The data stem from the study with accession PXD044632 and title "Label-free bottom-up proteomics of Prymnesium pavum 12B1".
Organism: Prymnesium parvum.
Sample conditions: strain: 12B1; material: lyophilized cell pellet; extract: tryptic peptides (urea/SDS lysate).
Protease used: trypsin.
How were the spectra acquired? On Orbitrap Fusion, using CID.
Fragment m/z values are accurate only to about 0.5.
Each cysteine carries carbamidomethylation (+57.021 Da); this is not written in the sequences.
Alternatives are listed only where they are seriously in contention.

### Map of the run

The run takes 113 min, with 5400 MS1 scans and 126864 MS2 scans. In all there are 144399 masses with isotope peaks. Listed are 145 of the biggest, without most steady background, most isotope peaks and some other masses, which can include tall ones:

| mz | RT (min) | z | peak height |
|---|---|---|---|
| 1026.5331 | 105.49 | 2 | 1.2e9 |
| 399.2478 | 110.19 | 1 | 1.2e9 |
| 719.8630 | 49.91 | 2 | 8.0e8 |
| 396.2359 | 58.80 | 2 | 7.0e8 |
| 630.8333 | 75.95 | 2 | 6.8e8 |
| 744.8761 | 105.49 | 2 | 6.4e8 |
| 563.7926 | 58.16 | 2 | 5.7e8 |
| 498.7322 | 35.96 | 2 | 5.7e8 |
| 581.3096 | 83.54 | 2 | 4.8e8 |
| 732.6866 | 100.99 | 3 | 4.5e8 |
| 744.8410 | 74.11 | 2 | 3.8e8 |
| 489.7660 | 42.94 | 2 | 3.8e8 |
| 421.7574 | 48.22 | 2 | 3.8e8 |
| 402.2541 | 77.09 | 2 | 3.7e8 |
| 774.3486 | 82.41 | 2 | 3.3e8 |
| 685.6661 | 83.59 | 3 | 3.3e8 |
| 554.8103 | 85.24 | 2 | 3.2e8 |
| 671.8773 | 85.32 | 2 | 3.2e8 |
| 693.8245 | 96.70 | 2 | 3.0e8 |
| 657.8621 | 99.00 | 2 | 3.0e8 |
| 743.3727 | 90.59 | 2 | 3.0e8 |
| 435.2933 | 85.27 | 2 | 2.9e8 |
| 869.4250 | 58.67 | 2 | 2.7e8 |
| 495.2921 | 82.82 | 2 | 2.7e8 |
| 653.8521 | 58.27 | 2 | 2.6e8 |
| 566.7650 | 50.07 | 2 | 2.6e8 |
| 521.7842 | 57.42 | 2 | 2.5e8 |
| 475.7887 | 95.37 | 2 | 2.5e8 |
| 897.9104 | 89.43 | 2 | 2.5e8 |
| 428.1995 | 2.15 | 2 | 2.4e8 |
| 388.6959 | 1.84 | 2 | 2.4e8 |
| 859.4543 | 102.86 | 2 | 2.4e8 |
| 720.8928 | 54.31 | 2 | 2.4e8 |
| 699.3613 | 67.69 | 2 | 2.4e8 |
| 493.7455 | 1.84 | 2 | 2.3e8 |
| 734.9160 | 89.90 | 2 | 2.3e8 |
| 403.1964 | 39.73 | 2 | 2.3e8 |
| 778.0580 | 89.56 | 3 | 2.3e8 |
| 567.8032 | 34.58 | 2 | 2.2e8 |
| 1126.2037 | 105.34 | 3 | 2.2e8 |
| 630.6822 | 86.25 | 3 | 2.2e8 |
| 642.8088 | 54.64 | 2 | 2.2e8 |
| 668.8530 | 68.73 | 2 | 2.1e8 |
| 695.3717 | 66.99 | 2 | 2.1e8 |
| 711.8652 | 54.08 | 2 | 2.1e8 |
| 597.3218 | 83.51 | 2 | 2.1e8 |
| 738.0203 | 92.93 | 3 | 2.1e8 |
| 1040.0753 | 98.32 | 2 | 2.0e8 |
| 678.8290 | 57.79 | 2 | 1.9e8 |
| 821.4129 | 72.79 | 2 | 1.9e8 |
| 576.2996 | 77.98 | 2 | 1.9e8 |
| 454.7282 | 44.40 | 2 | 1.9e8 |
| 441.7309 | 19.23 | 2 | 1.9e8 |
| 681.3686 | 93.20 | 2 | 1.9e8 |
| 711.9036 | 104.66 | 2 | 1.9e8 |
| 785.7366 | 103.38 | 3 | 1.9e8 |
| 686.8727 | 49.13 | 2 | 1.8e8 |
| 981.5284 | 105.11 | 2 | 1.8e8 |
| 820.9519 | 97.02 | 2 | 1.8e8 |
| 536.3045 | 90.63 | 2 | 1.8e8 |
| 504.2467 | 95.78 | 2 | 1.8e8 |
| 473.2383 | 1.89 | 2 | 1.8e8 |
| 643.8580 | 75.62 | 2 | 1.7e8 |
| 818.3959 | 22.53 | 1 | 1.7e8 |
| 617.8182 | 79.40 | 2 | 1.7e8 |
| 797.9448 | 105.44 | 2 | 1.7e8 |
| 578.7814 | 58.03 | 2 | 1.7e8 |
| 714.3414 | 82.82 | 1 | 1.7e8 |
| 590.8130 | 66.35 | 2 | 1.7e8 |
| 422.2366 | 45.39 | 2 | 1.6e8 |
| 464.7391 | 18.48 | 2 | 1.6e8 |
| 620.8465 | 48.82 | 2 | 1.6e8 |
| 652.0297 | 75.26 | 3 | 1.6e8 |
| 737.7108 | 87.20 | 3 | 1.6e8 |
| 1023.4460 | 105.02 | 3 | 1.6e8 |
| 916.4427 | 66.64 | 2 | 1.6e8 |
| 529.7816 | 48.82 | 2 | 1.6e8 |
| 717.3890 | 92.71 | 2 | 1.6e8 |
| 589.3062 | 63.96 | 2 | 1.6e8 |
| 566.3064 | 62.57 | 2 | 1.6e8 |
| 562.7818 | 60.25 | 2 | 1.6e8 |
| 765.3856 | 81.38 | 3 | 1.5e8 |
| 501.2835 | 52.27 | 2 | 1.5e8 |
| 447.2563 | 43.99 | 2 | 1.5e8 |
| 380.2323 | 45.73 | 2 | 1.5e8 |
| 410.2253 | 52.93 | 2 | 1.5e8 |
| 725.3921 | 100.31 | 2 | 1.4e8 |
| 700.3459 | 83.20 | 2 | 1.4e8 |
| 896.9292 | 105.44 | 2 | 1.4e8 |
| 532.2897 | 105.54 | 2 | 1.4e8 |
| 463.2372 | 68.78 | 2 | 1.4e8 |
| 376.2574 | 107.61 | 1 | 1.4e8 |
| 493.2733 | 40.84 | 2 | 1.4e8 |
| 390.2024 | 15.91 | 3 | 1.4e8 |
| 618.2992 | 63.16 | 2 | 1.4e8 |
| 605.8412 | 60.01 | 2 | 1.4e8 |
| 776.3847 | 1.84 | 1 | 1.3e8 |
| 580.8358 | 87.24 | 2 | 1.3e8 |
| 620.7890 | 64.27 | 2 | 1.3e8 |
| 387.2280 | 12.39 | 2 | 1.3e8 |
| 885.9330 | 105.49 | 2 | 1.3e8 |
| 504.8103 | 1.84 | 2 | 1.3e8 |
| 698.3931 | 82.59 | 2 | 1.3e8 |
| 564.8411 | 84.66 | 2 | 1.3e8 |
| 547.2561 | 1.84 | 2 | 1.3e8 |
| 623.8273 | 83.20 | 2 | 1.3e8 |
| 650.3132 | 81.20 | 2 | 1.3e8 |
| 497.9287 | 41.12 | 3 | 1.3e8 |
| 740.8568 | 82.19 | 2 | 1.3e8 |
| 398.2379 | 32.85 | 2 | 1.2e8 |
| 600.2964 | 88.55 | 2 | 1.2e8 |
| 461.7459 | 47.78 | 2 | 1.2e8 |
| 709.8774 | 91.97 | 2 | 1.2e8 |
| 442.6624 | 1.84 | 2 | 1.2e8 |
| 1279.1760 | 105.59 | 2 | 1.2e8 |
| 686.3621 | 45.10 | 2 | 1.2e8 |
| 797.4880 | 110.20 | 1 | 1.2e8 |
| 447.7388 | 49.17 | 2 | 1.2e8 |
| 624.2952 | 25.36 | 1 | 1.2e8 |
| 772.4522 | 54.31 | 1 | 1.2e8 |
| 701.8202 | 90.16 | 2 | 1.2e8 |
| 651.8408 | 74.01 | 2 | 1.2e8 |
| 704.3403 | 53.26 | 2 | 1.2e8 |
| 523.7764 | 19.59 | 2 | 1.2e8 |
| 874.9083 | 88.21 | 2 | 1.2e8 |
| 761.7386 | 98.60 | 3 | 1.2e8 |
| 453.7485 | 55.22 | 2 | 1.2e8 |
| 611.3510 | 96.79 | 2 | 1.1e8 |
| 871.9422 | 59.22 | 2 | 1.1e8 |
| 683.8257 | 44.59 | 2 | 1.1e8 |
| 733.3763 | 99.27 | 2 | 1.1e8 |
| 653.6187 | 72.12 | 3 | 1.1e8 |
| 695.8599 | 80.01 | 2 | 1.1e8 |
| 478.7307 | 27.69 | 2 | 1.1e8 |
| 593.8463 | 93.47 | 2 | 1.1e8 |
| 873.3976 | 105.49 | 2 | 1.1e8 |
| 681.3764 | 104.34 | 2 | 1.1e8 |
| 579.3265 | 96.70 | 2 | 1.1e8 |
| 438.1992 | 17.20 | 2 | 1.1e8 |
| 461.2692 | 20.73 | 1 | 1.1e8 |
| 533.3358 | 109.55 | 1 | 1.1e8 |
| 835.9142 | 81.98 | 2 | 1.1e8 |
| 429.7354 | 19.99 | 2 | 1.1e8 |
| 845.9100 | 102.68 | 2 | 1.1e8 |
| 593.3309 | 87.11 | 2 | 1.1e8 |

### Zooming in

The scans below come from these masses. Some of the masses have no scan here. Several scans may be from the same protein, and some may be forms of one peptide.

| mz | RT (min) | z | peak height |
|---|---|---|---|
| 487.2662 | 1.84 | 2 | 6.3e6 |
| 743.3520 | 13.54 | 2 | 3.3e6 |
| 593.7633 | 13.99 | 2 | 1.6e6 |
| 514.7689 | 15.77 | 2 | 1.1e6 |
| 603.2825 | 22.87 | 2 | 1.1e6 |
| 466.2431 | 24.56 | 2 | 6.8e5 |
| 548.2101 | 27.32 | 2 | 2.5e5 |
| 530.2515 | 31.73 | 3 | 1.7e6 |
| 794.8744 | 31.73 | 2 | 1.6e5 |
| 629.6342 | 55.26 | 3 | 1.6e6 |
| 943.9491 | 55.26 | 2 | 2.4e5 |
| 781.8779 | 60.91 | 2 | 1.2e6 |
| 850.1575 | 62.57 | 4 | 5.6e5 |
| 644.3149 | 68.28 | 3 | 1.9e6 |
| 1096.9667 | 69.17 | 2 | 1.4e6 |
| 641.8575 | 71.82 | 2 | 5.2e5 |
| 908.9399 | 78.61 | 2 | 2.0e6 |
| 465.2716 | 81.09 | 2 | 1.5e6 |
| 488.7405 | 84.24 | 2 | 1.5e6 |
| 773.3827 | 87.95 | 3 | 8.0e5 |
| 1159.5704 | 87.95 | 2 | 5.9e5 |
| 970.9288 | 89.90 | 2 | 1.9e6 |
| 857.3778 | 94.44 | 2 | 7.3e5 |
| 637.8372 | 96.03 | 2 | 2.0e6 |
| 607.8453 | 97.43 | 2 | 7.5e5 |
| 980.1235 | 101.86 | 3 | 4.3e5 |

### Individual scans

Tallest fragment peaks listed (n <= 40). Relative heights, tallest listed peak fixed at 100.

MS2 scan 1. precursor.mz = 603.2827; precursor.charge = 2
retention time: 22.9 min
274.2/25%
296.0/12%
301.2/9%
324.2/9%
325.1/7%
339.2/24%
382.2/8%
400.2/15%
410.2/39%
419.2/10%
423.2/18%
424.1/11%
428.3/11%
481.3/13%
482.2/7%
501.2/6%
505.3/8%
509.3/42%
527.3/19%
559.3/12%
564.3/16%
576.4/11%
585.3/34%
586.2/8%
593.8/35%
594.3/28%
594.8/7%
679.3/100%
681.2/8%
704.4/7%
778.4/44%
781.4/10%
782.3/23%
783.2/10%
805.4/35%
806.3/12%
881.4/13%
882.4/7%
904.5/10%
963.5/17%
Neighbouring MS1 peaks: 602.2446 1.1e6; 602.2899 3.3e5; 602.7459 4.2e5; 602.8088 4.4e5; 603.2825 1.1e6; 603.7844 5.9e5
Peak identities:
* 564.3 = y5
* 679.3 = y6 +D
* 778.4 = y7 +V
* 963.5 = y9 +NA
* 428.3 = b4
* 527.3 = b5 +V
* 339.2 = b3-H2O
* 410.2 = b4-H2O
* 509.3 = b5-H2O
* 400.2 = a4
* 593.8 = parent-H2O++
Match: ELNAVDSENSK [0.90]
Protein: Insulin-degrading enzyme (AB1Y20_006018, A0AB34J1H0)

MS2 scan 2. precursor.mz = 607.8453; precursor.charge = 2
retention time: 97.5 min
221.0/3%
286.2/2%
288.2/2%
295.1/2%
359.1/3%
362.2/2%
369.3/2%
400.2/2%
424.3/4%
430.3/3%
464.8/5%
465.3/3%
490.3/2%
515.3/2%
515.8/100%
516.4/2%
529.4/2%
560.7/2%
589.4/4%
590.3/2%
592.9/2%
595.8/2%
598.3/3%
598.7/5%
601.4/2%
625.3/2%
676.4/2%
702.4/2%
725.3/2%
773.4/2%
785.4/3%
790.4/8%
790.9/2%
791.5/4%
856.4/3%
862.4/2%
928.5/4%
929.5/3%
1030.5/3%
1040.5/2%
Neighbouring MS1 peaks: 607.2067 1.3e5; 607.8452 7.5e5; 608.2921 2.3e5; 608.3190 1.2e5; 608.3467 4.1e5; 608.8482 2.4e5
Peak identities:
* 288.2 = y2 +LR
* 359.1 = y3 +A
* 430.3 = y4 +A
* 529.4 = y5 +V
* 1030.5 = y10
* 515.8 = y10++
* 424.3 = b5
* 785.4 = b8 +DFV
* 856.4 = b9 +A
* 773.4 = y7-H2O
Match: LAPAADFVAALR [0.99]
Protein: Indole-3-glycerol phosphate synthase (AB1Y20_009226, A0AB34K0Z5)

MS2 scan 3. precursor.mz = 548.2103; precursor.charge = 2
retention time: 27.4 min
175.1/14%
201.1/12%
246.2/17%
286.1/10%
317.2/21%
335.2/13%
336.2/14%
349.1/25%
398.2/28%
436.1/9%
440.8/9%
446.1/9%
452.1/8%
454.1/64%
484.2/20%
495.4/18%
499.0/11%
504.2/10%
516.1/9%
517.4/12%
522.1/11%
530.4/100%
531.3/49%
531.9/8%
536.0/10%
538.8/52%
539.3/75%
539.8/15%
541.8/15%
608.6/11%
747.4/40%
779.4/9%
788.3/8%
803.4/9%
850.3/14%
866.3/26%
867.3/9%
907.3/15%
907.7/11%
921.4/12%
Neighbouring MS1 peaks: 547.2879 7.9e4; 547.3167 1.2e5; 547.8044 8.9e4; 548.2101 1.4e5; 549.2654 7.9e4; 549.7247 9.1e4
Peak identities:
* 175.1 = y1 +R
* 246.2 = y2 +A
* 317.2 = y3 +A
* 517.4 = y5 +AE
* 747.4 = y7 +DD
* 907.3 = y8 +C
* 454.1 = y8++
* 349.1 = b3 +GMC
* 779.4 = b7
* 850.3 = b8 +A
* 921.4 = b9 +A
* 436.1 = a4
* 446.1 = b4-H2O or y4
* 539.3 = parent-H2O++
Match: GMCDDAEAAR [0.99]
Protein: Uncharacterized protein (AB1Y20_000753, A0AB34K671)

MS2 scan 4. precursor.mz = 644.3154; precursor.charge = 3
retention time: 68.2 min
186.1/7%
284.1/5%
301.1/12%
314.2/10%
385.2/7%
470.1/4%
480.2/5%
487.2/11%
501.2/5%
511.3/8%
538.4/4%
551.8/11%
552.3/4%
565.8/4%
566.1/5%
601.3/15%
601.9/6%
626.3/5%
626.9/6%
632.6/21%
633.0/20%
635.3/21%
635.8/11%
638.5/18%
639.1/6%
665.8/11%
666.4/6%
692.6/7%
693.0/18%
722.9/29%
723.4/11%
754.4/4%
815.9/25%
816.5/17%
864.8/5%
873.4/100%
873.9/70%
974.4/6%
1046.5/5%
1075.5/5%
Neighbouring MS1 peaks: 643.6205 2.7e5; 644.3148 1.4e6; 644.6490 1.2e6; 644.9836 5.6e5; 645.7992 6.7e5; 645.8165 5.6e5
Peak identities:
* 511.3 = y5
* 501.2 = y9++
* 551.8 = y10++ +T
* 665.8 = y12++ +EV
* 722.9 = y13++ +N
* 815.9 = y14++ +W
* 873.4 = y15++ +D
* 186.1 = b2 +GQ
* 301.1 = b3 +D
* 487.2 = b4 +W
* 284.1 = b3-NH3
* 601.3 = b5 or y11++
Match: GQDWNEVTFTNKPPAAR [0.99]
Protein: HTH cro/C1-type domain-containing protein (AB1Y20_005775, A0AB34J0D0)

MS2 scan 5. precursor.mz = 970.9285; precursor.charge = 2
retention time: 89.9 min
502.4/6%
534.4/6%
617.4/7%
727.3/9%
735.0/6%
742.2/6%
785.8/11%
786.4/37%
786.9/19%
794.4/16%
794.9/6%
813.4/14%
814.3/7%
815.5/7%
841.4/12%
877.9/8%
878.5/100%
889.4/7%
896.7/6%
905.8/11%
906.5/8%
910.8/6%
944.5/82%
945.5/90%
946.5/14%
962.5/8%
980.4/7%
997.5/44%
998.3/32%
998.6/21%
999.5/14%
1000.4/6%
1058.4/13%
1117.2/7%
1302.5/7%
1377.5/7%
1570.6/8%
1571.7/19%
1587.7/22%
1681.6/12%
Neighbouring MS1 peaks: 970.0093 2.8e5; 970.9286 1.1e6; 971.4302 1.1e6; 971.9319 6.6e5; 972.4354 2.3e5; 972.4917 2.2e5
Peak identities:
* 502.4 = y4
* 617.4 = y5 +D
* 944.5 = y8 +PDD
* 1570.6 = y14
* 786.4 = y14++
* 877.9 = y16++ +PS
* 997.5 = b10
* 905.8 = b17++
* 980.4 = b10-NH3
* 998.3 = b10 13C
Match: DAPSPGDEDIPDDDKIEL [0.90]
Protein: Uncharacterized protein (AB1Y20_004056, A0AB34J8V3)

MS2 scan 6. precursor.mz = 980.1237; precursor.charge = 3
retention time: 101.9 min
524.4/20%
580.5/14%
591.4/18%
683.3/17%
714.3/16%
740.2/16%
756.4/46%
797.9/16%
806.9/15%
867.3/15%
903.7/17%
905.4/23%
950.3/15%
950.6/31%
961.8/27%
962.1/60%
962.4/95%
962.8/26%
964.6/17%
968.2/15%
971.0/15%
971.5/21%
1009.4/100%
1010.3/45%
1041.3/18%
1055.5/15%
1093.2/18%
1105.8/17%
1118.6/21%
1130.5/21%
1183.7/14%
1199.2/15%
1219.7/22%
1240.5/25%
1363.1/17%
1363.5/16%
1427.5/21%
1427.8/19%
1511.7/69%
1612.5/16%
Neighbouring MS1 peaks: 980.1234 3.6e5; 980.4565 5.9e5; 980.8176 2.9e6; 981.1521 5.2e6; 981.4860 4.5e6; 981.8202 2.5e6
Peak identities:
* 524.4 = y4
* 1183.7 = y10
* 1240.5 = y11 +G
* 1511.7 = y14 +PSS
* 756.4 = y14++
* 1612.5 = y15 +T
* 1363.1 = y25++
* 1427.8 = b13
* 714.3 = b13++
* 971.0 = b19++
* 1093.2 = b21++ +DE
* 962.1 = b19-H2O++
* 1199.2 = b23-H2O++
* 806.9 = y15++ or b15++
Match: NVPELHTALTSYTPSSGGQDEMVFAMR [0.90]
Protein: Ubiquitin carboxyl-terminal hydrolase (AB1Y20_005665, A0AB34J4S8)

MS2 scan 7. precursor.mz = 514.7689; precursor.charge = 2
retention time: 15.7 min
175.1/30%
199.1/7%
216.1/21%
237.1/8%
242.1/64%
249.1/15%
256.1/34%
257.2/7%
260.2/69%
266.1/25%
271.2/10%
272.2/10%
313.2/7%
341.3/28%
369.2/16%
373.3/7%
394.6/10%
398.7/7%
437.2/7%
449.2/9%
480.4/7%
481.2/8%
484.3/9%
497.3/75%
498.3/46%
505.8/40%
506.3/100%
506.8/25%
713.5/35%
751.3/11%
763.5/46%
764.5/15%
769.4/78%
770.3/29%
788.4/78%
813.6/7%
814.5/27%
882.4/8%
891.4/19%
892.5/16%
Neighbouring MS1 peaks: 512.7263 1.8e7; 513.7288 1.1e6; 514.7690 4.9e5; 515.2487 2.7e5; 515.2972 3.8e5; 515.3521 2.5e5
Peak identities:
* 260.2 = y2 +LK
* 763.5 = y7
* 891.4 = y8 +Q
* 266.1 = b2 +HQ
* 769.4 = b7
* 882.4 = b8 +L
* 242.1 = y2-H2O
* 373.3 = y7-H2O++
* 437.2 = y8-H2O++
* 249.1 = b2-NH3
* 449.2 = b4-NH3
* 751.3 = b7-H2O
* 506.3 = parent-H2O++
* 764.5 = y7 13C
* 770.3 = b7 13C
Match: HQTVSTDLK [0.99]
Protein: HTH cro/C1-type domain-containing protein (AB1Y20_005775, A0AB34J0D0)

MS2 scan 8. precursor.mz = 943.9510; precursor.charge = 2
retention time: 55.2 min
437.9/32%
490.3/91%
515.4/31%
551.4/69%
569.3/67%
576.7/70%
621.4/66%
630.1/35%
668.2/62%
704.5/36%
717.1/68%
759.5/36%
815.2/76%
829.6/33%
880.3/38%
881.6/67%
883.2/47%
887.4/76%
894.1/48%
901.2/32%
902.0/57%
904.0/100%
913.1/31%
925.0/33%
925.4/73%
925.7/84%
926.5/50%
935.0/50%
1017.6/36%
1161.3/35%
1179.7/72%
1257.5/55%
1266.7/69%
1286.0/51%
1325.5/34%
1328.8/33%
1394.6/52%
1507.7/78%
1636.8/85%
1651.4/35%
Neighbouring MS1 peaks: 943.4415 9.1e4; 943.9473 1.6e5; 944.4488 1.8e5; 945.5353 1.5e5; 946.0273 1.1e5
Peak identities:
* 759.5 = y6
* 887.4 = y7 +Q
* 1179.7 = y9 +YE
* 1266.7 = y10 +S
* 1394.6 = y11 +Q
* 1507.7 = y12 +L
* 1636.8 = y13 +E
* 621.4 = b5
* 1257.5 = b10
* 935.0 = parent-H2O++
Match: LHELQSYEQEAQQQR [0.99]
Protein: Reactive oxygen species modulator 1 (AB1Y20_012756, A0AB34ILE9)

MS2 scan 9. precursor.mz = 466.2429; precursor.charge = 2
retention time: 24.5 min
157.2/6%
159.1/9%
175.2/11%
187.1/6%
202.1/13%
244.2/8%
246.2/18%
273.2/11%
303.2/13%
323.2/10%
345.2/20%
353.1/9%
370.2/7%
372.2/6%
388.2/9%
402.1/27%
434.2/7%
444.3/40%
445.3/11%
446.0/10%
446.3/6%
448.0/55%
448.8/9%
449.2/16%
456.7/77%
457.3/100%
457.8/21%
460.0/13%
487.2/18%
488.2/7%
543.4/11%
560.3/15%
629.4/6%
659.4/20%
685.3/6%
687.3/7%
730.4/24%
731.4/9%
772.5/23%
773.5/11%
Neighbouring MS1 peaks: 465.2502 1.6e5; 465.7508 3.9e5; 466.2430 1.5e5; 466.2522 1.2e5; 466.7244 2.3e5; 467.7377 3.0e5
Peak identities:
* 445.3 = y4
* 560.3 = y5 +D
* 659.4 = y6 +V
* 730.4 = y7 +A
* 202.1 = b2 +NS
* 273.2 = b3 +A
* 372.2 = b4 +V
* 487.2 = b5 +D
* 629.4 = a7
* 457.3 = parent-H2O++
* 488.2 = b5 13C
* 731.4 = y7 13C
Match: NSAVDLGQK [0.99]
Protein: CASTOR/POLLUX/SYM8 ion channel conserved domain-containing protein (AB1Y20_005779, A0AB34J2Q7)

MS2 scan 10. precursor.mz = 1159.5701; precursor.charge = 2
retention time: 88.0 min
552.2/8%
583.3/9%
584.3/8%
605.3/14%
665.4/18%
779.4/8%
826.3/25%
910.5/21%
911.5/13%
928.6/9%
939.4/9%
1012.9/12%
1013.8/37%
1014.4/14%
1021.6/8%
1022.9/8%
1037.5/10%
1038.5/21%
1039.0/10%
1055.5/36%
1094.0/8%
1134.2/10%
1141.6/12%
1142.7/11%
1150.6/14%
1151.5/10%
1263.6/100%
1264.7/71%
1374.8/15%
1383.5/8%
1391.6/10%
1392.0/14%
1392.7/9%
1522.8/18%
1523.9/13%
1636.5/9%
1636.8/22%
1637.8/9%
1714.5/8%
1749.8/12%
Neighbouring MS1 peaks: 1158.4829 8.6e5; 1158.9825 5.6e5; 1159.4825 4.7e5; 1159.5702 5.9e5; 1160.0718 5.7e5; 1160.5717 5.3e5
Peak identities:
* 583.3 = y5
* 826.3 = y7 +NE
* 939.4 = y8 +I
* 1263.6 = y11 +PQV
* 1391.6 = y12 +Q
* 1522.8 = y13 +M
* 1636.8 = y14 +N
* 1749.8 = y15 +L
* 1039.0 = y18++ +AQQ
* 1055.5 = b9
* 1021.6 = y9-NH3
* 552.2 = b5-NH3
* 665.4 = b6-NH3
* 779.4 = b7-NH3
* 910.5 = b8-NH3
* 1037.5 = b9-H2O
* 1038.5 = y9 or b9-NH3
* 1150.6 = parent-H2O++
* 911.5 = b8-NH3 13C
* 1264.7 = y11 13C
* 1523.9 = y13 13C
* 1637.8 = y14 13C
Match: QLAQQLNMQPQVINEYESGK [0.99]
Protein: HTH cro/C1-type domain-containing protein (AB1Y20_005775, A0AB34J0D0)

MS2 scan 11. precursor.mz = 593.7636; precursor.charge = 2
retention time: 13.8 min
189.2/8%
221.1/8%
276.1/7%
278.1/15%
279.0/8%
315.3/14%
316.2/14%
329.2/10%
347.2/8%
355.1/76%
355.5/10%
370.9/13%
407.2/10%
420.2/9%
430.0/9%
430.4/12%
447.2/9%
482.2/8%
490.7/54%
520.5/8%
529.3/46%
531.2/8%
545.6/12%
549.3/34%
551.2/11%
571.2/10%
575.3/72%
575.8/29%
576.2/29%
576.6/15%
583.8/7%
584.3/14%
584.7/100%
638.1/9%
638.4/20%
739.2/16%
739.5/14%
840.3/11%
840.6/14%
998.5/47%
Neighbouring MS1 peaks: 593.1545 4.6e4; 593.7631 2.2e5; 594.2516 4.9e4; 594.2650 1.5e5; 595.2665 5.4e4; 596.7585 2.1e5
Peak identities:
* 420.2 = y4
* 551.2 = y5 +M
* 638.4 = y6 +S
* 739.2 = y7 +T
* 840.6 = y8 +T
* 998.5 = y10 +SA
* 189.2 = b2 +TS
* 276.1 = b3 +S
* 347.2 = b4 +A
* 549.3 = b6 +TT
* 490.7 = y10-H2O++
* 329.2 = b4-H2O
* 430.4 = b5-H2O
* 531.2 = b6-H2O
* 584.7 = parent-H2O++
Match: TSSATTSMDTGK [0.99]
Protein: Protein YIPF (AB1Y20_012425, A0AB34ILD4)

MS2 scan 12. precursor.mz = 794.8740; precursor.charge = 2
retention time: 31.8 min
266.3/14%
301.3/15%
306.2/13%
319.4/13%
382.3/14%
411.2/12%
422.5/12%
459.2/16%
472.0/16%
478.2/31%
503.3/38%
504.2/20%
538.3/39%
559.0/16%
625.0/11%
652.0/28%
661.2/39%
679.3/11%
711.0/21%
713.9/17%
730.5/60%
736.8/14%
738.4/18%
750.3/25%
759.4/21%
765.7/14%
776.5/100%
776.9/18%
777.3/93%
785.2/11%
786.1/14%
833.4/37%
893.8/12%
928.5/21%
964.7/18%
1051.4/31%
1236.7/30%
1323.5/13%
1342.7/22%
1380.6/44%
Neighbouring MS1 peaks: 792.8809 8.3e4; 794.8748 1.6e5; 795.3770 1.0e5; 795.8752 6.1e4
Peak identities:
* 503.3 = y5
* 661.2 = y7 +GT
* 833.4 = y9 +TA
* 964.7 = y10 +M
* 1051.4 = y11 +S
* 1236.7 = y13 +AN
* 1323.5 = y14 +S
* 1380.6 = y15 +G
* 759.4 = y16++ +H
* 266.3 = b3 +AHG
* 538.3 = b6 +SAN
* 928.5 = b10
* 738.4 = b8-H2O
* 786.1 = parent-H2O++
Match: AHGSANSMTAGTGLSAR [0.99]
Protein: HTH cro/C1-type domain-containing protein (AB1Y20_005775, A0AB34J0D0)

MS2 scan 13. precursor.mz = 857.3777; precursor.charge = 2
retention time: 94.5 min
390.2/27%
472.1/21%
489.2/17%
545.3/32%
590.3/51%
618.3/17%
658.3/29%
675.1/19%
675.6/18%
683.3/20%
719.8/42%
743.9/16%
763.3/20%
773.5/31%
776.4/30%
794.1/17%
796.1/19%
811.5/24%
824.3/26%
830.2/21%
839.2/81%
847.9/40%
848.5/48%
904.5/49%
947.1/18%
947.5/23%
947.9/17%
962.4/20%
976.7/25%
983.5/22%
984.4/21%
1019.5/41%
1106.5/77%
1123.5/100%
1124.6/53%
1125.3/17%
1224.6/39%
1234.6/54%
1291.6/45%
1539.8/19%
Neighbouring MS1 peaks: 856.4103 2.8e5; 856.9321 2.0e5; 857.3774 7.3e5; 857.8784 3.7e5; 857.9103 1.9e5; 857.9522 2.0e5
Peak identities:
* 545.3 = y4
* 658.3 = y5 +I
* 773.5 = y6 +D
* 904.5 = y7 +M
* 1019.5 = y8 +D
* 1106.5 = y9 +S
* 1234.6 = y11 +GA
* 1291.6 = y12 +G
* 719.8 = y13++ +F
* 763.3 = y14++ +S
* 590.3 = b7-H2O
* 848.5 = parent-H2O++
Match: GMSFGGASDMDIEQLR [0.99]
Protein: Uncharacterized protein (AB1Y20_004056, A0AB34J8V3)

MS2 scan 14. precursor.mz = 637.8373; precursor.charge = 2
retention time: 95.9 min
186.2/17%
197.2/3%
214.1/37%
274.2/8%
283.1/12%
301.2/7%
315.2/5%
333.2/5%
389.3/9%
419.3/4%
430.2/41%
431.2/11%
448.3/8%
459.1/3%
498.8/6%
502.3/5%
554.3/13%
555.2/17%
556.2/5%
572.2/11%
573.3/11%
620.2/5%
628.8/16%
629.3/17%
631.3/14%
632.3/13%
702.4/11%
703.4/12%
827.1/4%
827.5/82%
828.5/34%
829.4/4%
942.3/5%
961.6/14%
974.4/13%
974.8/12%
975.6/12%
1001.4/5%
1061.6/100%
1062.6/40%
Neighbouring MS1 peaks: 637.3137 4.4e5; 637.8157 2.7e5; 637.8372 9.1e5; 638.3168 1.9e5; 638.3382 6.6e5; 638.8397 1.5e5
Peak identities:
* 274.2 = y2 +VR
* 389.3 = y3 +D
* 502.3 = y4 +L
* 827.5 = y7 +PEV
* 974.4 = y8 +F
* 1061.6 = y9 +S
* 214.1 = b2 +NV
* 301.2 = b3 +S
* 448.3 = b4 +F
* 1001.4 = b9
* 197.2 = b2-NH3
* 283.1 = b3-H2O
* 430.2 = b4-H2O
* 186.2 = a2
* 628.8 = parent-H2O++
* 828.5 = y7 13C
* 1062.6 = y9 13C
Match: NVSFPEVLDVR [0.98]
Protein: Ubiquitin carboxyl-terminal hydrolase (AB1Y20_005665, A0AB34J4S8)

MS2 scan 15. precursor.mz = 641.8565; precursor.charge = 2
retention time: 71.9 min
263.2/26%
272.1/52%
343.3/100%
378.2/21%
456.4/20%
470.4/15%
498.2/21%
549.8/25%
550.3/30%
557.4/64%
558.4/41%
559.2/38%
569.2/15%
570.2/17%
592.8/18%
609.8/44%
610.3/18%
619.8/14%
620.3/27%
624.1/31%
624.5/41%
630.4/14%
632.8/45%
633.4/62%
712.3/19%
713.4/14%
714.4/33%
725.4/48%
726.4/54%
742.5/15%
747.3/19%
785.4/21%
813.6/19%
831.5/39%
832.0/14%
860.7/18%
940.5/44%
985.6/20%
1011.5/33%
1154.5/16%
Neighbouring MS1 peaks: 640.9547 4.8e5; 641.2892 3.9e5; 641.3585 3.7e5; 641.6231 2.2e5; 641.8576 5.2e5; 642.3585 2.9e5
Peak identities:
* 272.1 = y2 +PR
* 343.3 = y3 +A
* 456.4 = y4 +L
* 557.4 = y5 +T
* 742.5 = y7 +NA
* 813.6 = y8 +A
* 985.6 = y10 +GD
* 549.8 = y11++ +L
* 470.4 = b5
* 726.4 = b8 +ANA
* 940.5 = b10 +TL
* 1011.5 = b11 +A
* 610.3 = y6-H2O
* 632.8 = parent-H2O++
Match: ALLGDANATLAPR [0.99]
Protein: Uncharacterized protein (AB1Y20_011178, A0AB34IMF1)

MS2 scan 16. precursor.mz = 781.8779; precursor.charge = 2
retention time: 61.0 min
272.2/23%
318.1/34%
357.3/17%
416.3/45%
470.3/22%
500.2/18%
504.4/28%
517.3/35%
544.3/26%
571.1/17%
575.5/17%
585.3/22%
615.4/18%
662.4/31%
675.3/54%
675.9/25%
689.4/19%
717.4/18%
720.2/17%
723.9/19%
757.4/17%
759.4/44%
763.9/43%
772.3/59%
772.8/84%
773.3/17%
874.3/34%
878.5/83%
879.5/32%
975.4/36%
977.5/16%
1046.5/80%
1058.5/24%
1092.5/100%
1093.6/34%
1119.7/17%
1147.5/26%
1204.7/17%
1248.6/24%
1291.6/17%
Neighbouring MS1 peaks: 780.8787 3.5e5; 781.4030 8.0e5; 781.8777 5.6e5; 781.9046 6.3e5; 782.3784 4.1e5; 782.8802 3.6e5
Peak identities:
* 272.2 = y2 +PR
* 416.3 = y4 +GS
* 544.3 = y5 +Q
* 615.4 = y6 +A
* 759.4 = y8 +GS
* 874.3 = y9 +D
* 975.4 = y10 +T
* 1046.5 = y11 +A
* 517.3 = b5
* 689.4 = b7 +AT
* 1147.5 = b12
* 1204.7 = b13 +G
* 1291.6 = b14 +S
* 500.2 = b5-NH3
* 772.8 = parent-H2O++
Match: GVFNVATDGSAQGSPR [0.99]
Protein: Uncharacterized protein (AB1Y20_009204, A0AB34K4A9)

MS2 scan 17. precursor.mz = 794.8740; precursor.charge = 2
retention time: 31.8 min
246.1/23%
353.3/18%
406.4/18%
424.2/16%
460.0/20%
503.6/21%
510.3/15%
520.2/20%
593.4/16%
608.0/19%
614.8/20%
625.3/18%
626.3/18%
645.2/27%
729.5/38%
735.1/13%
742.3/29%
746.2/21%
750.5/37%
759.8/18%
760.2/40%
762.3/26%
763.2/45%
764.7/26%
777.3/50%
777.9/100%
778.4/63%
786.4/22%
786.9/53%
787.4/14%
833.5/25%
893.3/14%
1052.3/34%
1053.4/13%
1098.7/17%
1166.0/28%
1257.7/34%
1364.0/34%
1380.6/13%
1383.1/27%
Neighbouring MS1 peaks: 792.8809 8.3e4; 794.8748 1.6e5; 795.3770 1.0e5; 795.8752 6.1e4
The same precursor as scan 12 and at about the same time. Recurring here: that scan's y5, y9, y15 and y16++.
Peak identities:
* 246.1 = y2 +AR
* 503.6 = y5 +GLS
* 833.5 = y9
* 1380.6 = y15
* 759.8 = y16++ +H
* 353.3 = b4
* 424.2 = b5 +A
* 625.3 = b7 +NS
* 750.5 = y16-H2O++
* 406.4 = b5-H2O
* 520.2 = b6-H2O
* 510.3 = a6
* 786.9 = parent-NH3++
Match: AHGSANSMTAGTGLSAR [0.99]
Protein: HTH cro/C1-type domain-containing protein (AB1Y20_005775, A0AB34J0D0)

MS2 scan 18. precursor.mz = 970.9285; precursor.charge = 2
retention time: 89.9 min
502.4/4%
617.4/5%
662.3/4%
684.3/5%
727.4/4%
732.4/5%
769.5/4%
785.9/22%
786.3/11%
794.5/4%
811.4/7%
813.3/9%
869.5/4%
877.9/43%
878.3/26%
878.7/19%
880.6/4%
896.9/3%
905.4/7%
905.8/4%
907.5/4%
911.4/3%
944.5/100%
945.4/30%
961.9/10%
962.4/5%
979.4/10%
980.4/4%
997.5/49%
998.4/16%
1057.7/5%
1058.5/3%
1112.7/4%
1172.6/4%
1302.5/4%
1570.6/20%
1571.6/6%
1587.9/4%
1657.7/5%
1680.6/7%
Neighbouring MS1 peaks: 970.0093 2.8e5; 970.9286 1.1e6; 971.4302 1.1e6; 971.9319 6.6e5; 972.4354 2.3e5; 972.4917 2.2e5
The same precursor as scan 5 and at about the same time. The peaks in common include that scan's b10, y4, y5, y8, y14, y14++ and y16++.
Peak identities:
* 502.4 = y4
* 617.4 = y5 +D
* 732.4 = y6 +D
* 944.5 = y8 +PD
* 1057.7 = y9 +I
* 1172.6 = y10 +D
* 1570.6 = y14
* 785.9 = y14++
* 1657.7 = y15 +S
* 877.9 = y16++ +P
* 769.5 = b8
* 997.5 = b10 +DI
* 1680.6 = b16
* 979.4 = b10-H2O
* 961.9 = parent-H2O++
* 945.4 = y8 13C
* 980.4 = b10-H2O 13C
* 998.4 = b10 13C
* 1058.5 = y9 13C
* 1571.6 = y14 13C
Match: DAPSPGDEDIPDDDKIEL [0.99]
Protein: Uncharacterized protein (AB1Y20_004056, A0AB34J8V3)

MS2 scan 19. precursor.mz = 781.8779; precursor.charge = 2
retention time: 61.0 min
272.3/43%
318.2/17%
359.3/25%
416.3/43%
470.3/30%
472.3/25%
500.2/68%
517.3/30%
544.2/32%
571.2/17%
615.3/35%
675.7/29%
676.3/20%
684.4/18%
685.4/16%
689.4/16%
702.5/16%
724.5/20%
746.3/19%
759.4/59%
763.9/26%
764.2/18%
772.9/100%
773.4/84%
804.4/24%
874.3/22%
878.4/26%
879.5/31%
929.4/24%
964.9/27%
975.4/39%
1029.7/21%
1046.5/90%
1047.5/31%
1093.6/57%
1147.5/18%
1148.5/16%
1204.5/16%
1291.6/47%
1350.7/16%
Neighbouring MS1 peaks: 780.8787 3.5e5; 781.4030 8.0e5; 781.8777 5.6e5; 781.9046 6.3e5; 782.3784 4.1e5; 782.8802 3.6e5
The same precursor as scan 16 and at about the same time. Shared peaks include scan 16's y2, y4, y5, y6, y8, y9, y10 and y11.
Peak identities:
* 272.3 = y2 +PR
* 359.3 = y3 +S
* 416.3 = y4 +G
* 544.2 = y5 +Q
* 615.3 = y6 +A
* 702.5 = y7 +S
* 759.4 = y8 +G
* 874.3 = y9 +D
* 975.4 = y10 +T
* 1046.5 = y11 +A
* 517.3 = b5
* 689.4 = b7 +AT
* 804.4 = b8 +D
* 1147.5 = b12
* 1204.5 = b13 +G
* 1291.6 = b14 +S
* 684.4 = y7-H2O
* 500.2 = b5-NH3
* 571.2 = b6-NH3
* 772.9 = parent-H2O++
* 1047.5 = y11 13C
* 1148.5 = b12 13C
Match: GVFNVATDGSAQGSPR [0.99]
Protein: Uncharacterized protein (AB1Y20_009204, A0AB34K4A9)

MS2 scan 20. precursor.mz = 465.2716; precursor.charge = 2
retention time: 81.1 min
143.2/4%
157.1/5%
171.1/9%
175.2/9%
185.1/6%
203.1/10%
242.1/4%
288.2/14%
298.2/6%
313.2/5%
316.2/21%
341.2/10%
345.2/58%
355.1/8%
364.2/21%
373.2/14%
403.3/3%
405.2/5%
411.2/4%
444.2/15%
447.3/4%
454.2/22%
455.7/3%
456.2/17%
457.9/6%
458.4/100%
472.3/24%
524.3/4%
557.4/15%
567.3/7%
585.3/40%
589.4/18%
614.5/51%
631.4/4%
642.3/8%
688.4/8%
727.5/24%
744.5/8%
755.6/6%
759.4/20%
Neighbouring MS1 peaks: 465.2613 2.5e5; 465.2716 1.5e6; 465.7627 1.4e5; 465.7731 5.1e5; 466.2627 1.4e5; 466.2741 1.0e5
Peak identities:
* 175.2 = y1 +R
* 345.2 = y3 +GL
* 458.4 = y4 +L
* 557.4 = y5 +V
* 614.5 = y6 +G
* 727.5 = y7 +L
* 364.2 = y7++
* 203.1 = b2 +SD
* 316.2 = b3 +L
* 373.2 = b4 +G
* 472.3 = b5 +V
* 585.3 = b6 +L
* 642.3 = b7 +G
* 755.6 = b8 +L
* 157.1 = y1-H2O
* 185.1 = b2-H2O
* 298.2 = b3-H2O
* 355.1 = b4-H2O
* 454.2 = b5-H2O
* 567.3 = b6-H2O
* 444.2 = a5
* 288.2 = y2 or a3
* 456.2 = parent-H2O++
Match: SDLGVLGLR [0.99]
Protein: Insulin-degrading enzyme (AB1Y20_006018, A0AB34J1H0)

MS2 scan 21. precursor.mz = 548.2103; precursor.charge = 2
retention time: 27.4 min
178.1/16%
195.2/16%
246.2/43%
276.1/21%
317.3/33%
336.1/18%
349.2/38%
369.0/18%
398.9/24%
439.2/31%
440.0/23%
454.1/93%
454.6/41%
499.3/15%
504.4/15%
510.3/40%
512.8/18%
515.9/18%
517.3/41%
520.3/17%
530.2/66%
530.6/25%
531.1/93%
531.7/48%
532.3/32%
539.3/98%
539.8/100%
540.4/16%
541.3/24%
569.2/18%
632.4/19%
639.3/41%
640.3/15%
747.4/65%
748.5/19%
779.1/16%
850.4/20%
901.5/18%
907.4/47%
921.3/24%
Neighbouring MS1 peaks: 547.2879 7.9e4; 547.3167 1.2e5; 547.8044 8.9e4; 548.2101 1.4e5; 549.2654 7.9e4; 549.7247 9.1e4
The same precursor as scan 3 and at about the same time. The peaks in common include that scan's b8, b9, y2, y3, y5, y7, y8 and y8++.
Peak identities:
* 246.2 = y2 +AR
* 317.3 = y3 +A
* 517.3 = y5 +AE
* 632.4 = y6 +D
* 747.4 = y7 +D
* 907.4 = y8 +C
* 454.1 = y8++
* 349.2 = b3 +GMC
* 779.1 = b7
* 850.4 = b8 +A
* 921.3 = b9 +A
* 499.3 = y5-H2O
* 539.3 = parent-H2O++
* 748.5 = y7 13C
Match: GMCDDAEAAR [0.99]
Protein: Uncharacterized protein (AB1Y20_000753, A0AB34K671)

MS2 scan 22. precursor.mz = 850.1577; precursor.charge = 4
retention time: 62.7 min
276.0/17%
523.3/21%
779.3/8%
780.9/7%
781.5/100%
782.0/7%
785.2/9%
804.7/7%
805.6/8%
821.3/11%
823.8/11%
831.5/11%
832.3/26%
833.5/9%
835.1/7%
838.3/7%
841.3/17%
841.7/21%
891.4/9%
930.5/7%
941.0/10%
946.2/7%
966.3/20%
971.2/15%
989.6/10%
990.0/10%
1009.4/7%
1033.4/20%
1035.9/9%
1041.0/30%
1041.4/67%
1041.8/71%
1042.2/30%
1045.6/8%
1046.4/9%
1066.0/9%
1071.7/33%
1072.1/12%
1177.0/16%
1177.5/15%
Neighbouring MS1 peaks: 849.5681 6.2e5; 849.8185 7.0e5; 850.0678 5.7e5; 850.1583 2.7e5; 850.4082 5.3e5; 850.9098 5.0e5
Peak identities:
* 891.4 = y9
* 1045.6 = y11 +PG
* 523.3 = y11++
* 821.3 = y17++
* 941.0 = y20++ +PAA
* 989.6 = y21++ +P
* 823.8 = y25+++
* 971.2 = y29+++
* 1033.4 = y30+++ +W
* 1071.7 = y31+++ +D
* 1177.0 = b22++
* 785.2 = b22+++
* 946.2 = b28+++
Match: GQDWNEVTFTNKPPAARPGSAQPGSGNATSAQR [0.90]
Protein: HTH cro/C1-type domain-containing protein (AB1Y20_005775, A0AB34J0D0)

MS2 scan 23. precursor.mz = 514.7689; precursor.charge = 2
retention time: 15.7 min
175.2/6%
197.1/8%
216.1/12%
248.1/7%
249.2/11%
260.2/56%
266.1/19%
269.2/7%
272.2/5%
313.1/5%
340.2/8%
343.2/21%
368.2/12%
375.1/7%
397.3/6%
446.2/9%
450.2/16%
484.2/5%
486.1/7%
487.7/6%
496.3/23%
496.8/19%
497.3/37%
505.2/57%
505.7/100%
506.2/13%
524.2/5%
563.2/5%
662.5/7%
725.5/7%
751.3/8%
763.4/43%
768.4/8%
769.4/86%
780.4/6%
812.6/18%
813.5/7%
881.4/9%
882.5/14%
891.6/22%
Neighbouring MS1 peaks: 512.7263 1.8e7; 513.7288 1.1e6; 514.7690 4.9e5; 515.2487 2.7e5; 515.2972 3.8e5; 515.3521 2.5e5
Same precursor as scan 7 and at about the same time. Recurring here: that scan's b2, b7, b8, y2, y7 and y8.
Peak identities:
* 260.2 = y2 +LK
* 375.1 = y3 +D
* 662.5 = y6 +VST
* 763.4 = y7 +T
* 891.6 = y8 +Q
* 446.2 = y8++
* 266.1 = b2 +HQ
* 769.4 = b7
* 882.5 = b8 +L
* 248.1 = b2-H2O
* 249.2 = b2-NH3
* 751.3 = b7-H2O
* 505.7 = parent-H2O++
Match: HQTVSTDLK [0.99]
Protein: HTH cro/C1-type domain-containing protein (AB1Y20_005775, A0AB34J0D0)

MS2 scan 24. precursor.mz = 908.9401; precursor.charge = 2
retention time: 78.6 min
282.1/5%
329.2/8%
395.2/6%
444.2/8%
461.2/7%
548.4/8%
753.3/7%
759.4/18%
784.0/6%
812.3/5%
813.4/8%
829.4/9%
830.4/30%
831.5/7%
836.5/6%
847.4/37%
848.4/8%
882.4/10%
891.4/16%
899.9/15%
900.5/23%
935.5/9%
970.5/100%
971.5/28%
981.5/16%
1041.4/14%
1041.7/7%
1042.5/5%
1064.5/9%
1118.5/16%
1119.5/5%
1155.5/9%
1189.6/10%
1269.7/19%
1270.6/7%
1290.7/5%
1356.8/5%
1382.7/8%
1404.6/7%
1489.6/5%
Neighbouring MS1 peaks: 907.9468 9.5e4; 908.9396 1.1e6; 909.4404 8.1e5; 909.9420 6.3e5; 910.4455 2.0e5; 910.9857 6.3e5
Peak identities:
* 329.2 = y3 +GPR
* 444.2 = y4 +D
* 970.5 = y10
* 1041.4 = y11 +A
* 1155.5 = y12 +N
* 1269.7 = y13 +N
* 1382.7 = y14 +L
* 784.0 = y16++ +AL
* 548.4 = b5
* 847.4 = b8 +NNA
* 759.4 = b7-NH3
* 829.4 = b8-H2O
* 830.4 = b8-NH3
* 899.9 = parent-H2O++
* 831.5 = b8-NH3 13C
* 848.4 = b8 13C
* 971.5 = y10 13C
* 1270.6 = y13 13C
Match: SYALLNNAPGSDAVDGPR [0.90]
Protein: CASTOR/POLLUX/SYM8 ion channel conserved domain-containing protein (AB1Y20_005779, A0AB34J2Q7)

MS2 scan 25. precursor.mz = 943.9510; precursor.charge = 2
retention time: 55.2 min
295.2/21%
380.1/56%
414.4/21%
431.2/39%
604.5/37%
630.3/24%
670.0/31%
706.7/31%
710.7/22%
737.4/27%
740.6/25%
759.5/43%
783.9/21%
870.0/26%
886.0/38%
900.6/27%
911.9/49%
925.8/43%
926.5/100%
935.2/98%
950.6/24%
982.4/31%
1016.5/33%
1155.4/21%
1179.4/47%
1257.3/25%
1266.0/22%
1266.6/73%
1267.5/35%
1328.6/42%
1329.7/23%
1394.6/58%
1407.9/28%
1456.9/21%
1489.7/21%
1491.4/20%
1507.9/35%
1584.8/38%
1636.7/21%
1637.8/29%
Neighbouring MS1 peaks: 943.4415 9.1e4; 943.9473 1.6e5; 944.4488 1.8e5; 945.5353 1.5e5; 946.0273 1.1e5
Same precursor as scan 8 and at about the same time. The peaks in common include that scan's b10, y6, y9, y10, y11, y12 and y13.
Peak identities:
* 431.2 = y3 +QQR
* 630.3 = y5 +AQ
* 759.5 = y6 +E
* 1016.5 = y8 +EQ
* 1179.4 = y9 +Y
* 1266.6 = y10 +S
* 1394.6 = y11 +Q
* 1507.9 = y12 +L
* 1636.7 = y13 +E
* 380.1 = b3 +LHE
* 1257.3 = b10
* 1328.6 = b11 +A
* 1456.9 = b12 +Q
* 1584.8 = b13 +Q
* 1489.7 = y12-H2O
* 982.4 = b8-H2O
* 935.2 = parent-H2O++
* 1267.5 = y10 13C
* 1329.7 = b11 13C
Match: LHELQSYEQEAQQQR [0.99]
Protein: Reactive oxygen species modulator 1 (AB1Y20_012756, A0AB34ILE9)

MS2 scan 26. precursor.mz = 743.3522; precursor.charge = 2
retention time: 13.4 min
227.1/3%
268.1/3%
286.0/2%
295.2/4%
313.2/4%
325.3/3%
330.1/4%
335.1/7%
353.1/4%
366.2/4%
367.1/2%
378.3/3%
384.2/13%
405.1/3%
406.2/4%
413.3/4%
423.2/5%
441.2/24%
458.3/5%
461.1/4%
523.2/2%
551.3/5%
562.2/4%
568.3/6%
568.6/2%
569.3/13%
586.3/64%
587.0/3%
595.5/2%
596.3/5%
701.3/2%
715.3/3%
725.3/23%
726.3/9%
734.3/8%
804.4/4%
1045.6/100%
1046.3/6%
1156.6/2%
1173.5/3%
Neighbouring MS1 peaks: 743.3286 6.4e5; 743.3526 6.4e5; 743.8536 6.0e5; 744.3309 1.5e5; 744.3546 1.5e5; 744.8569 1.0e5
Peak identities:
* 562.2 = y5
* 804.4 = y8 +GNA
* 1045.6 = y11 +PGS
* 523.2 = y11++
* 1173.5 = y12 +Q
* 313.2 = b4
* 441.2 = b5 +Q
* 1156.6 = y12-NH3
* 295.2 = b4-H2O
* 423.2 = b5-H2O
* 413.3 = a5
* 734.3 = parent-H2O++
Match: PGSAQPGSGNATSAQR [0.90]
Protein: HTH cro/C1-type domain-containing protein (AB1Y20_005775, A0AB34J0D0)

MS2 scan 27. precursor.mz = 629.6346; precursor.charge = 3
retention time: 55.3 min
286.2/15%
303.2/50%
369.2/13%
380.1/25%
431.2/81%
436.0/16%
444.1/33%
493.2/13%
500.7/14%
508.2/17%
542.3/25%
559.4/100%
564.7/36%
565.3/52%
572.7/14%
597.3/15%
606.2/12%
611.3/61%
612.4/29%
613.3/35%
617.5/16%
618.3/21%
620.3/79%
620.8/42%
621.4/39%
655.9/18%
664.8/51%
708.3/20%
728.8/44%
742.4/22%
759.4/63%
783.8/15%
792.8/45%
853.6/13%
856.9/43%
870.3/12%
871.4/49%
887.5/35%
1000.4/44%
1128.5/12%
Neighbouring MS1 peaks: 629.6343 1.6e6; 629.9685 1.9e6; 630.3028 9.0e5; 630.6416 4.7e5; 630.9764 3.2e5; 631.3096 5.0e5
The same neutral mass as scan 25, in a different charge state and at about the same time. Recurring here: scan 25's b3, y3 and y6.
Peak identities:
* 303.2 = y2 +QR
* 431.2 = y3 +Q
* 559.4 = y4 +Q
* 759.4 = y6 +EA
* 444.1 = y7++ +Q
* 380.1 = b3 +LHE
* 493.2 = b4 +L
* 708.3 = b6 +QS
* 871.4 = b7 +Y
* 1000.4 = b8 +E
* 500.7 = b8++
* 1128.5 = b9 +Q
* 564.7 = b9++
* 664.8 = b11++ +EA
* 728.8 = b12++ +Q
* 792.8 = b13++ +Q
* 856.9 = b14++ +Q
* 286.2 = y2-NH3
* 542.3 = y4-NH3
* 742.4 = y6-NH3
* 620.3 = b10-H2O++
* 655.9 = b11-H2O++
* 783.8 = b13-H2O++
* 436.0 = b7++ or y7-NH3++
* 887.5 = y7 or y14++
Match: LHELQSYEQEAQQQR [0.99]
Protein: Reactive oxygen species modulator 1 (AB1Y20_012756, A0AB34ILE9)

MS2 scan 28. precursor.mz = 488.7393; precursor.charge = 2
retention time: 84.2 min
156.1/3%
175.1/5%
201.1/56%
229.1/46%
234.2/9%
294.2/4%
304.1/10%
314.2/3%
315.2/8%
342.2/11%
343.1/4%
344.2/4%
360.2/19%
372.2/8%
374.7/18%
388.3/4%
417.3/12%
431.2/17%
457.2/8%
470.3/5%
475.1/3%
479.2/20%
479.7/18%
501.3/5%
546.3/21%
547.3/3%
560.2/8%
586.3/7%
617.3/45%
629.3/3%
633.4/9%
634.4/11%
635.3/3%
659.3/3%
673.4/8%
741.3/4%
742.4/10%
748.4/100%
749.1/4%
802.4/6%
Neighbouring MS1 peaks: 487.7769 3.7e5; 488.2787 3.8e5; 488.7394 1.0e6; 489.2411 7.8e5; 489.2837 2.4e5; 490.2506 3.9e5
Peak identities:
* 175.1 = y1 +R
* 304.1 = y2 +E
* 417.3 = y3 +L
* 546.3 = y4 +E
* 617.3 = y5 +A
* 748.4 = y6 +M
* 374.7 = y6++
* 229.1 = b2 +DI
* 360.2 = b3 +M
* 431.2 = b4 +A
* 560.2 = b5 +E
* 673.4 = b6 +L
* 802.4 = b7 +E
* 342.2 = b3-H2O
* 201.1 = a2
* 479.7 = parent-H2O++
* 547.3 = y4 13C
Match: DIMAELER [0.99]
Protein: Ubiquitin carboxyl-terminal hydrolase (AB1Y20_005665, A0AB34J4S8)

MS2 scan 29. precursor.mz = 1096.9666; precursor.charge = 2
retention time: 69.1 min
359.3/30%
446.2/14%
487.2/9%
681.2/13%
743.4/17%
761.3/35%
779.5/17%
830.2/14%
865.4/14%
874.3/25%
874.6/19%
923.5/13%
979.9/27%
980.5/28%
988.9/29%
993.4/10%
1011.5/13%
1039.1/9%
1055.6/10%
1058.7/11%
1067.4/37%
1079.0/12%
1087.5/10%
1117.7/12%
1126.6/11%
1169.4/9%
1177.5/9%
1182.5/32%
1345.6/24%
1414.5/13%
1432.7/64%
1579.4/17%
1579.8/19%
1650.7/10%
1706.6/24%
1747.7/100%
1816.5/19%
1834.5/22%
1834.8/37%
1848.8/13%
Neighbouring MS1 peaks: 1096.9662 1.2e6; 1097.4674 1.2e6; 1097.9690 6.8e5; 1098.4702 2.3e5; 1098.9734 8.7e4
Peak identities:
* 359.3 = y3 +PSR
* 487.2 = y4 +Q
* 779.5 = y6 +YE
* 923.5 = y8 +GS
* 980.5 = y9 +G
* 1067.4 = y10 +S
* 1182.5 = y11 +D
* 1345.6 = y12 +Y
* 1432.7 = y13 +S
* 1579.8 = y14 +F
* 1650.7 = y15 +A
* 1747.7 = y16 +P
* 874.3 = y16++
* 1848.8 = y17 +T
* 988.9 = y18++ +Q
* 446.2 = b4
* 761.3 = b7 +PAF
* 1011.5 = b9 +SY
* 1126.6 = b10 +D
* 1414.5 = b14
* 1706.6 = b16 +YE
* 1834.8 = b17 +Q
* 865.4 = y16-H2O++
* 979.9 = y18-H2O++
* 743.4 = b7-H2O
* 830.2 = b8-H2O
* 993.4 = b9-H2O
Match: SEQTPAFSYDSGGSYEQPSR [0.99]
Protein: Reactive oxygen species modulator 1 (AB1Y20_012756, A0AB34ILE9)

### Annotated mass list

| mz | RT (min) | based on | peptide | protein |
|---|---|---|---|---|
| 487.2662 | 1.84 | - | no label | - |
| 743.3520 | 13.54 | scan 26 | PGSAQPGSGNATSAQR | HTH cro/C1-type domain-containing protein (A0AB34J0D0) |
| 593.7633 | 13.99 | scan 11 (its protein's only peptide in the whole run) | TSSATTSMDTGK | Protein YIPF (A0AB34ILD4) (rests on one peptide) |
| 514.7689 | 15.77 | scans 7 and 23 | HQTVSTDLK | HTH cro/C1-type domain-containing protein (A0AB34J0D0) |
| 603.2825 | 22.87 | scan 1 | ELNAVDSENSK | Insulin-degrading enzyme (A0AB34J1H0) |
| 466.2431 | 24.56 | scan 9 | NSAVDLGQK | CASTOR/POLLUX/SYM8 ion channel conserved domain-containing protein (A0AB34J2Q7) |
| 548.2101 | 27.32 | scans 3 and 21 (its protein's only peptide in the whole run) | GMCDDAEAAR | Uncharacterized protein (A0AB34K671) (rests on one peptide) |
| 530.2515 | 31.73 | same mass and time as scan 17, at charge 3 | AHGSANSMTAGTGLSAR | HTH cro/C1-type domain-containing protein (A0AB34J0D0) |
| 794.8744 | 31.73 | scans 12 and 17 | AHGSANSMTAGTGLSAR | HTH cro/C1-type domain-containing protein (A0AB34J0D0) |
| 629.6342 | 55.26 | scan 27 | LHELQSYEQEAQQQR | Reactive oxygen species modulator 1 (A0AB34ILE9) |
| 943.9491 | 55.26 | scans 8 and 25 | LHELQSYEQEAQQQR | Reactive oxygen species modulator 1 (A0AB34ILE9) |
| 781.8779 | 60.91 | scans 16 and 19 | GVFNVATDGSAQGSPR | Uncharacterized protein (A0AB34K4A9) |
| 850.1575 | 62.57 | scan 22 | GQDWNEVTFTNKPPAARPGSAQPGSGNATSAQR | HTH cro/C1-type domain-containing protein (A0AB34J0D0) |
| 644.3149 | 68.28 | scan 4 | GQDWNEVTFTNKPPAAR | HTH cro/C1-type domain-containing protein (A0AB34J0D0) |
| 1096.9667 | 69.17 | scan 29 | SEQTPAFSYDSGGSYEQPSR | Reactive oxygen species modulator 1 (A0AB34ILE9) |
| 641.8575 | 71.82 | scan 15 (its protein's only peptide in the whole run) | ALLGDANATLAPR | Uncharacterized protein (A0AB34IMF1) (rests on one peptide) |
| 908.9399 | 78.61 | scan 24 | SYALLNNAPGSDAVDGPR | CASTOR/POLLUX/SYM8 ion channel conserved domain-containing protein (A0AB34J2Q7) |
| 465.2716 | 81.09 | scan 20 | SDLGVLGLR | Insulin-degrading enzyme (A0AB34J1H0) |
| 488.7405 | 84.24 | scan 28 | DIMAELER | Ubiquitin carboxyl-terminal hydrolase (A0AB34J4S8) |
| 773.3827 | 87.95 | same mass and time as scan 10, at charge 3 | QLAQQLNMQPQVINEYESGK | HTH cro/C1-type domain-containing protein (A0AB34J0D0) |
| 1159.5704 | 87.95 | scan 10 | QLAQQLNMQPQVINEYESGK | HTH cro/C1-type domain-containing protein (A0AB34J0D0) |
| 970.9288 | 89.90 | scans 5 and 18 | DAPSPGDEDIPDDDKIEL | Uncharacterized protein (A0AB34J8V3) |
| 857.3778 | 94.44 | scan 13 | GMSFGGASDMDIEQLR | Uncharacterized protein (A0AB34J8V3) |
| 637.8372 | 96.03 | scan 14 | NVSFPEVLDVR | Ubiquitin carboxyl-terminal hydrolase (A0AB34J4S8) |
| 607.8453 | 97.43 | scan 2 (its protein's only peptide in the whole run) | LAPAADFVAALR | Indole-3-glycerol phosphate synthase (A0AB34K0Z5) (rests on one peptide) |
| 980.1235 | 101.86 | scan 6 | NVPELHTALTSYTPSSGGQDEMVFAMR | Ubiquitin carboxyl-terminal hydrolase (A0AB34J4S8) |

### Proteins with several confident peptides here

- Scans 1 and 20: 2 peptides of Insulin-degrading enzyme (AB1Y20_006018, A0AB34J1H0). These scans cover residues 147-157 and 843-851 of its 1010 residues.
- Scans 4, 7, 10, 12, 17, 22, 23 and 26: 6 peptides of HTH cro/C1-type domain-containing protein (AB1Y20_005775, A0AB34J0D0). These scans cover residues 9-58, 69-77 and 93-112 of its 136 residues.
- Scans 5, 13 and 18: 2 peptides of Uncharacterized protein (AB1Y20_004056, A0AB34J8V3). These scans cover residues 135-150 and 172-189 of its 189 residues.
- Scans 6, 14 and 28: 3 peptides of Ubiquitin carboxyl-terminal hydrolase (AB1Y20_005665, A0AB34J4S8). These scans cover residues 127-161 and 368-378 of its 533 residues.
- Scans 8, 25, 27 and 29: 2 peptides of Reactive oxygen species modulator 1 (AB1Y20_012756, A0AB34ILE9). These scans cover residues 21-35 and 66-85 of its 197 residues.
- Scans 9 and 24: 2 peptides of CASTOR/POLLUX/SYM8 ion channel conserved domain-containing protein (AB1Y20_005779, A0AB34J2Q7). These scans cover residues 116-133 and 314-322 of its 709 residues.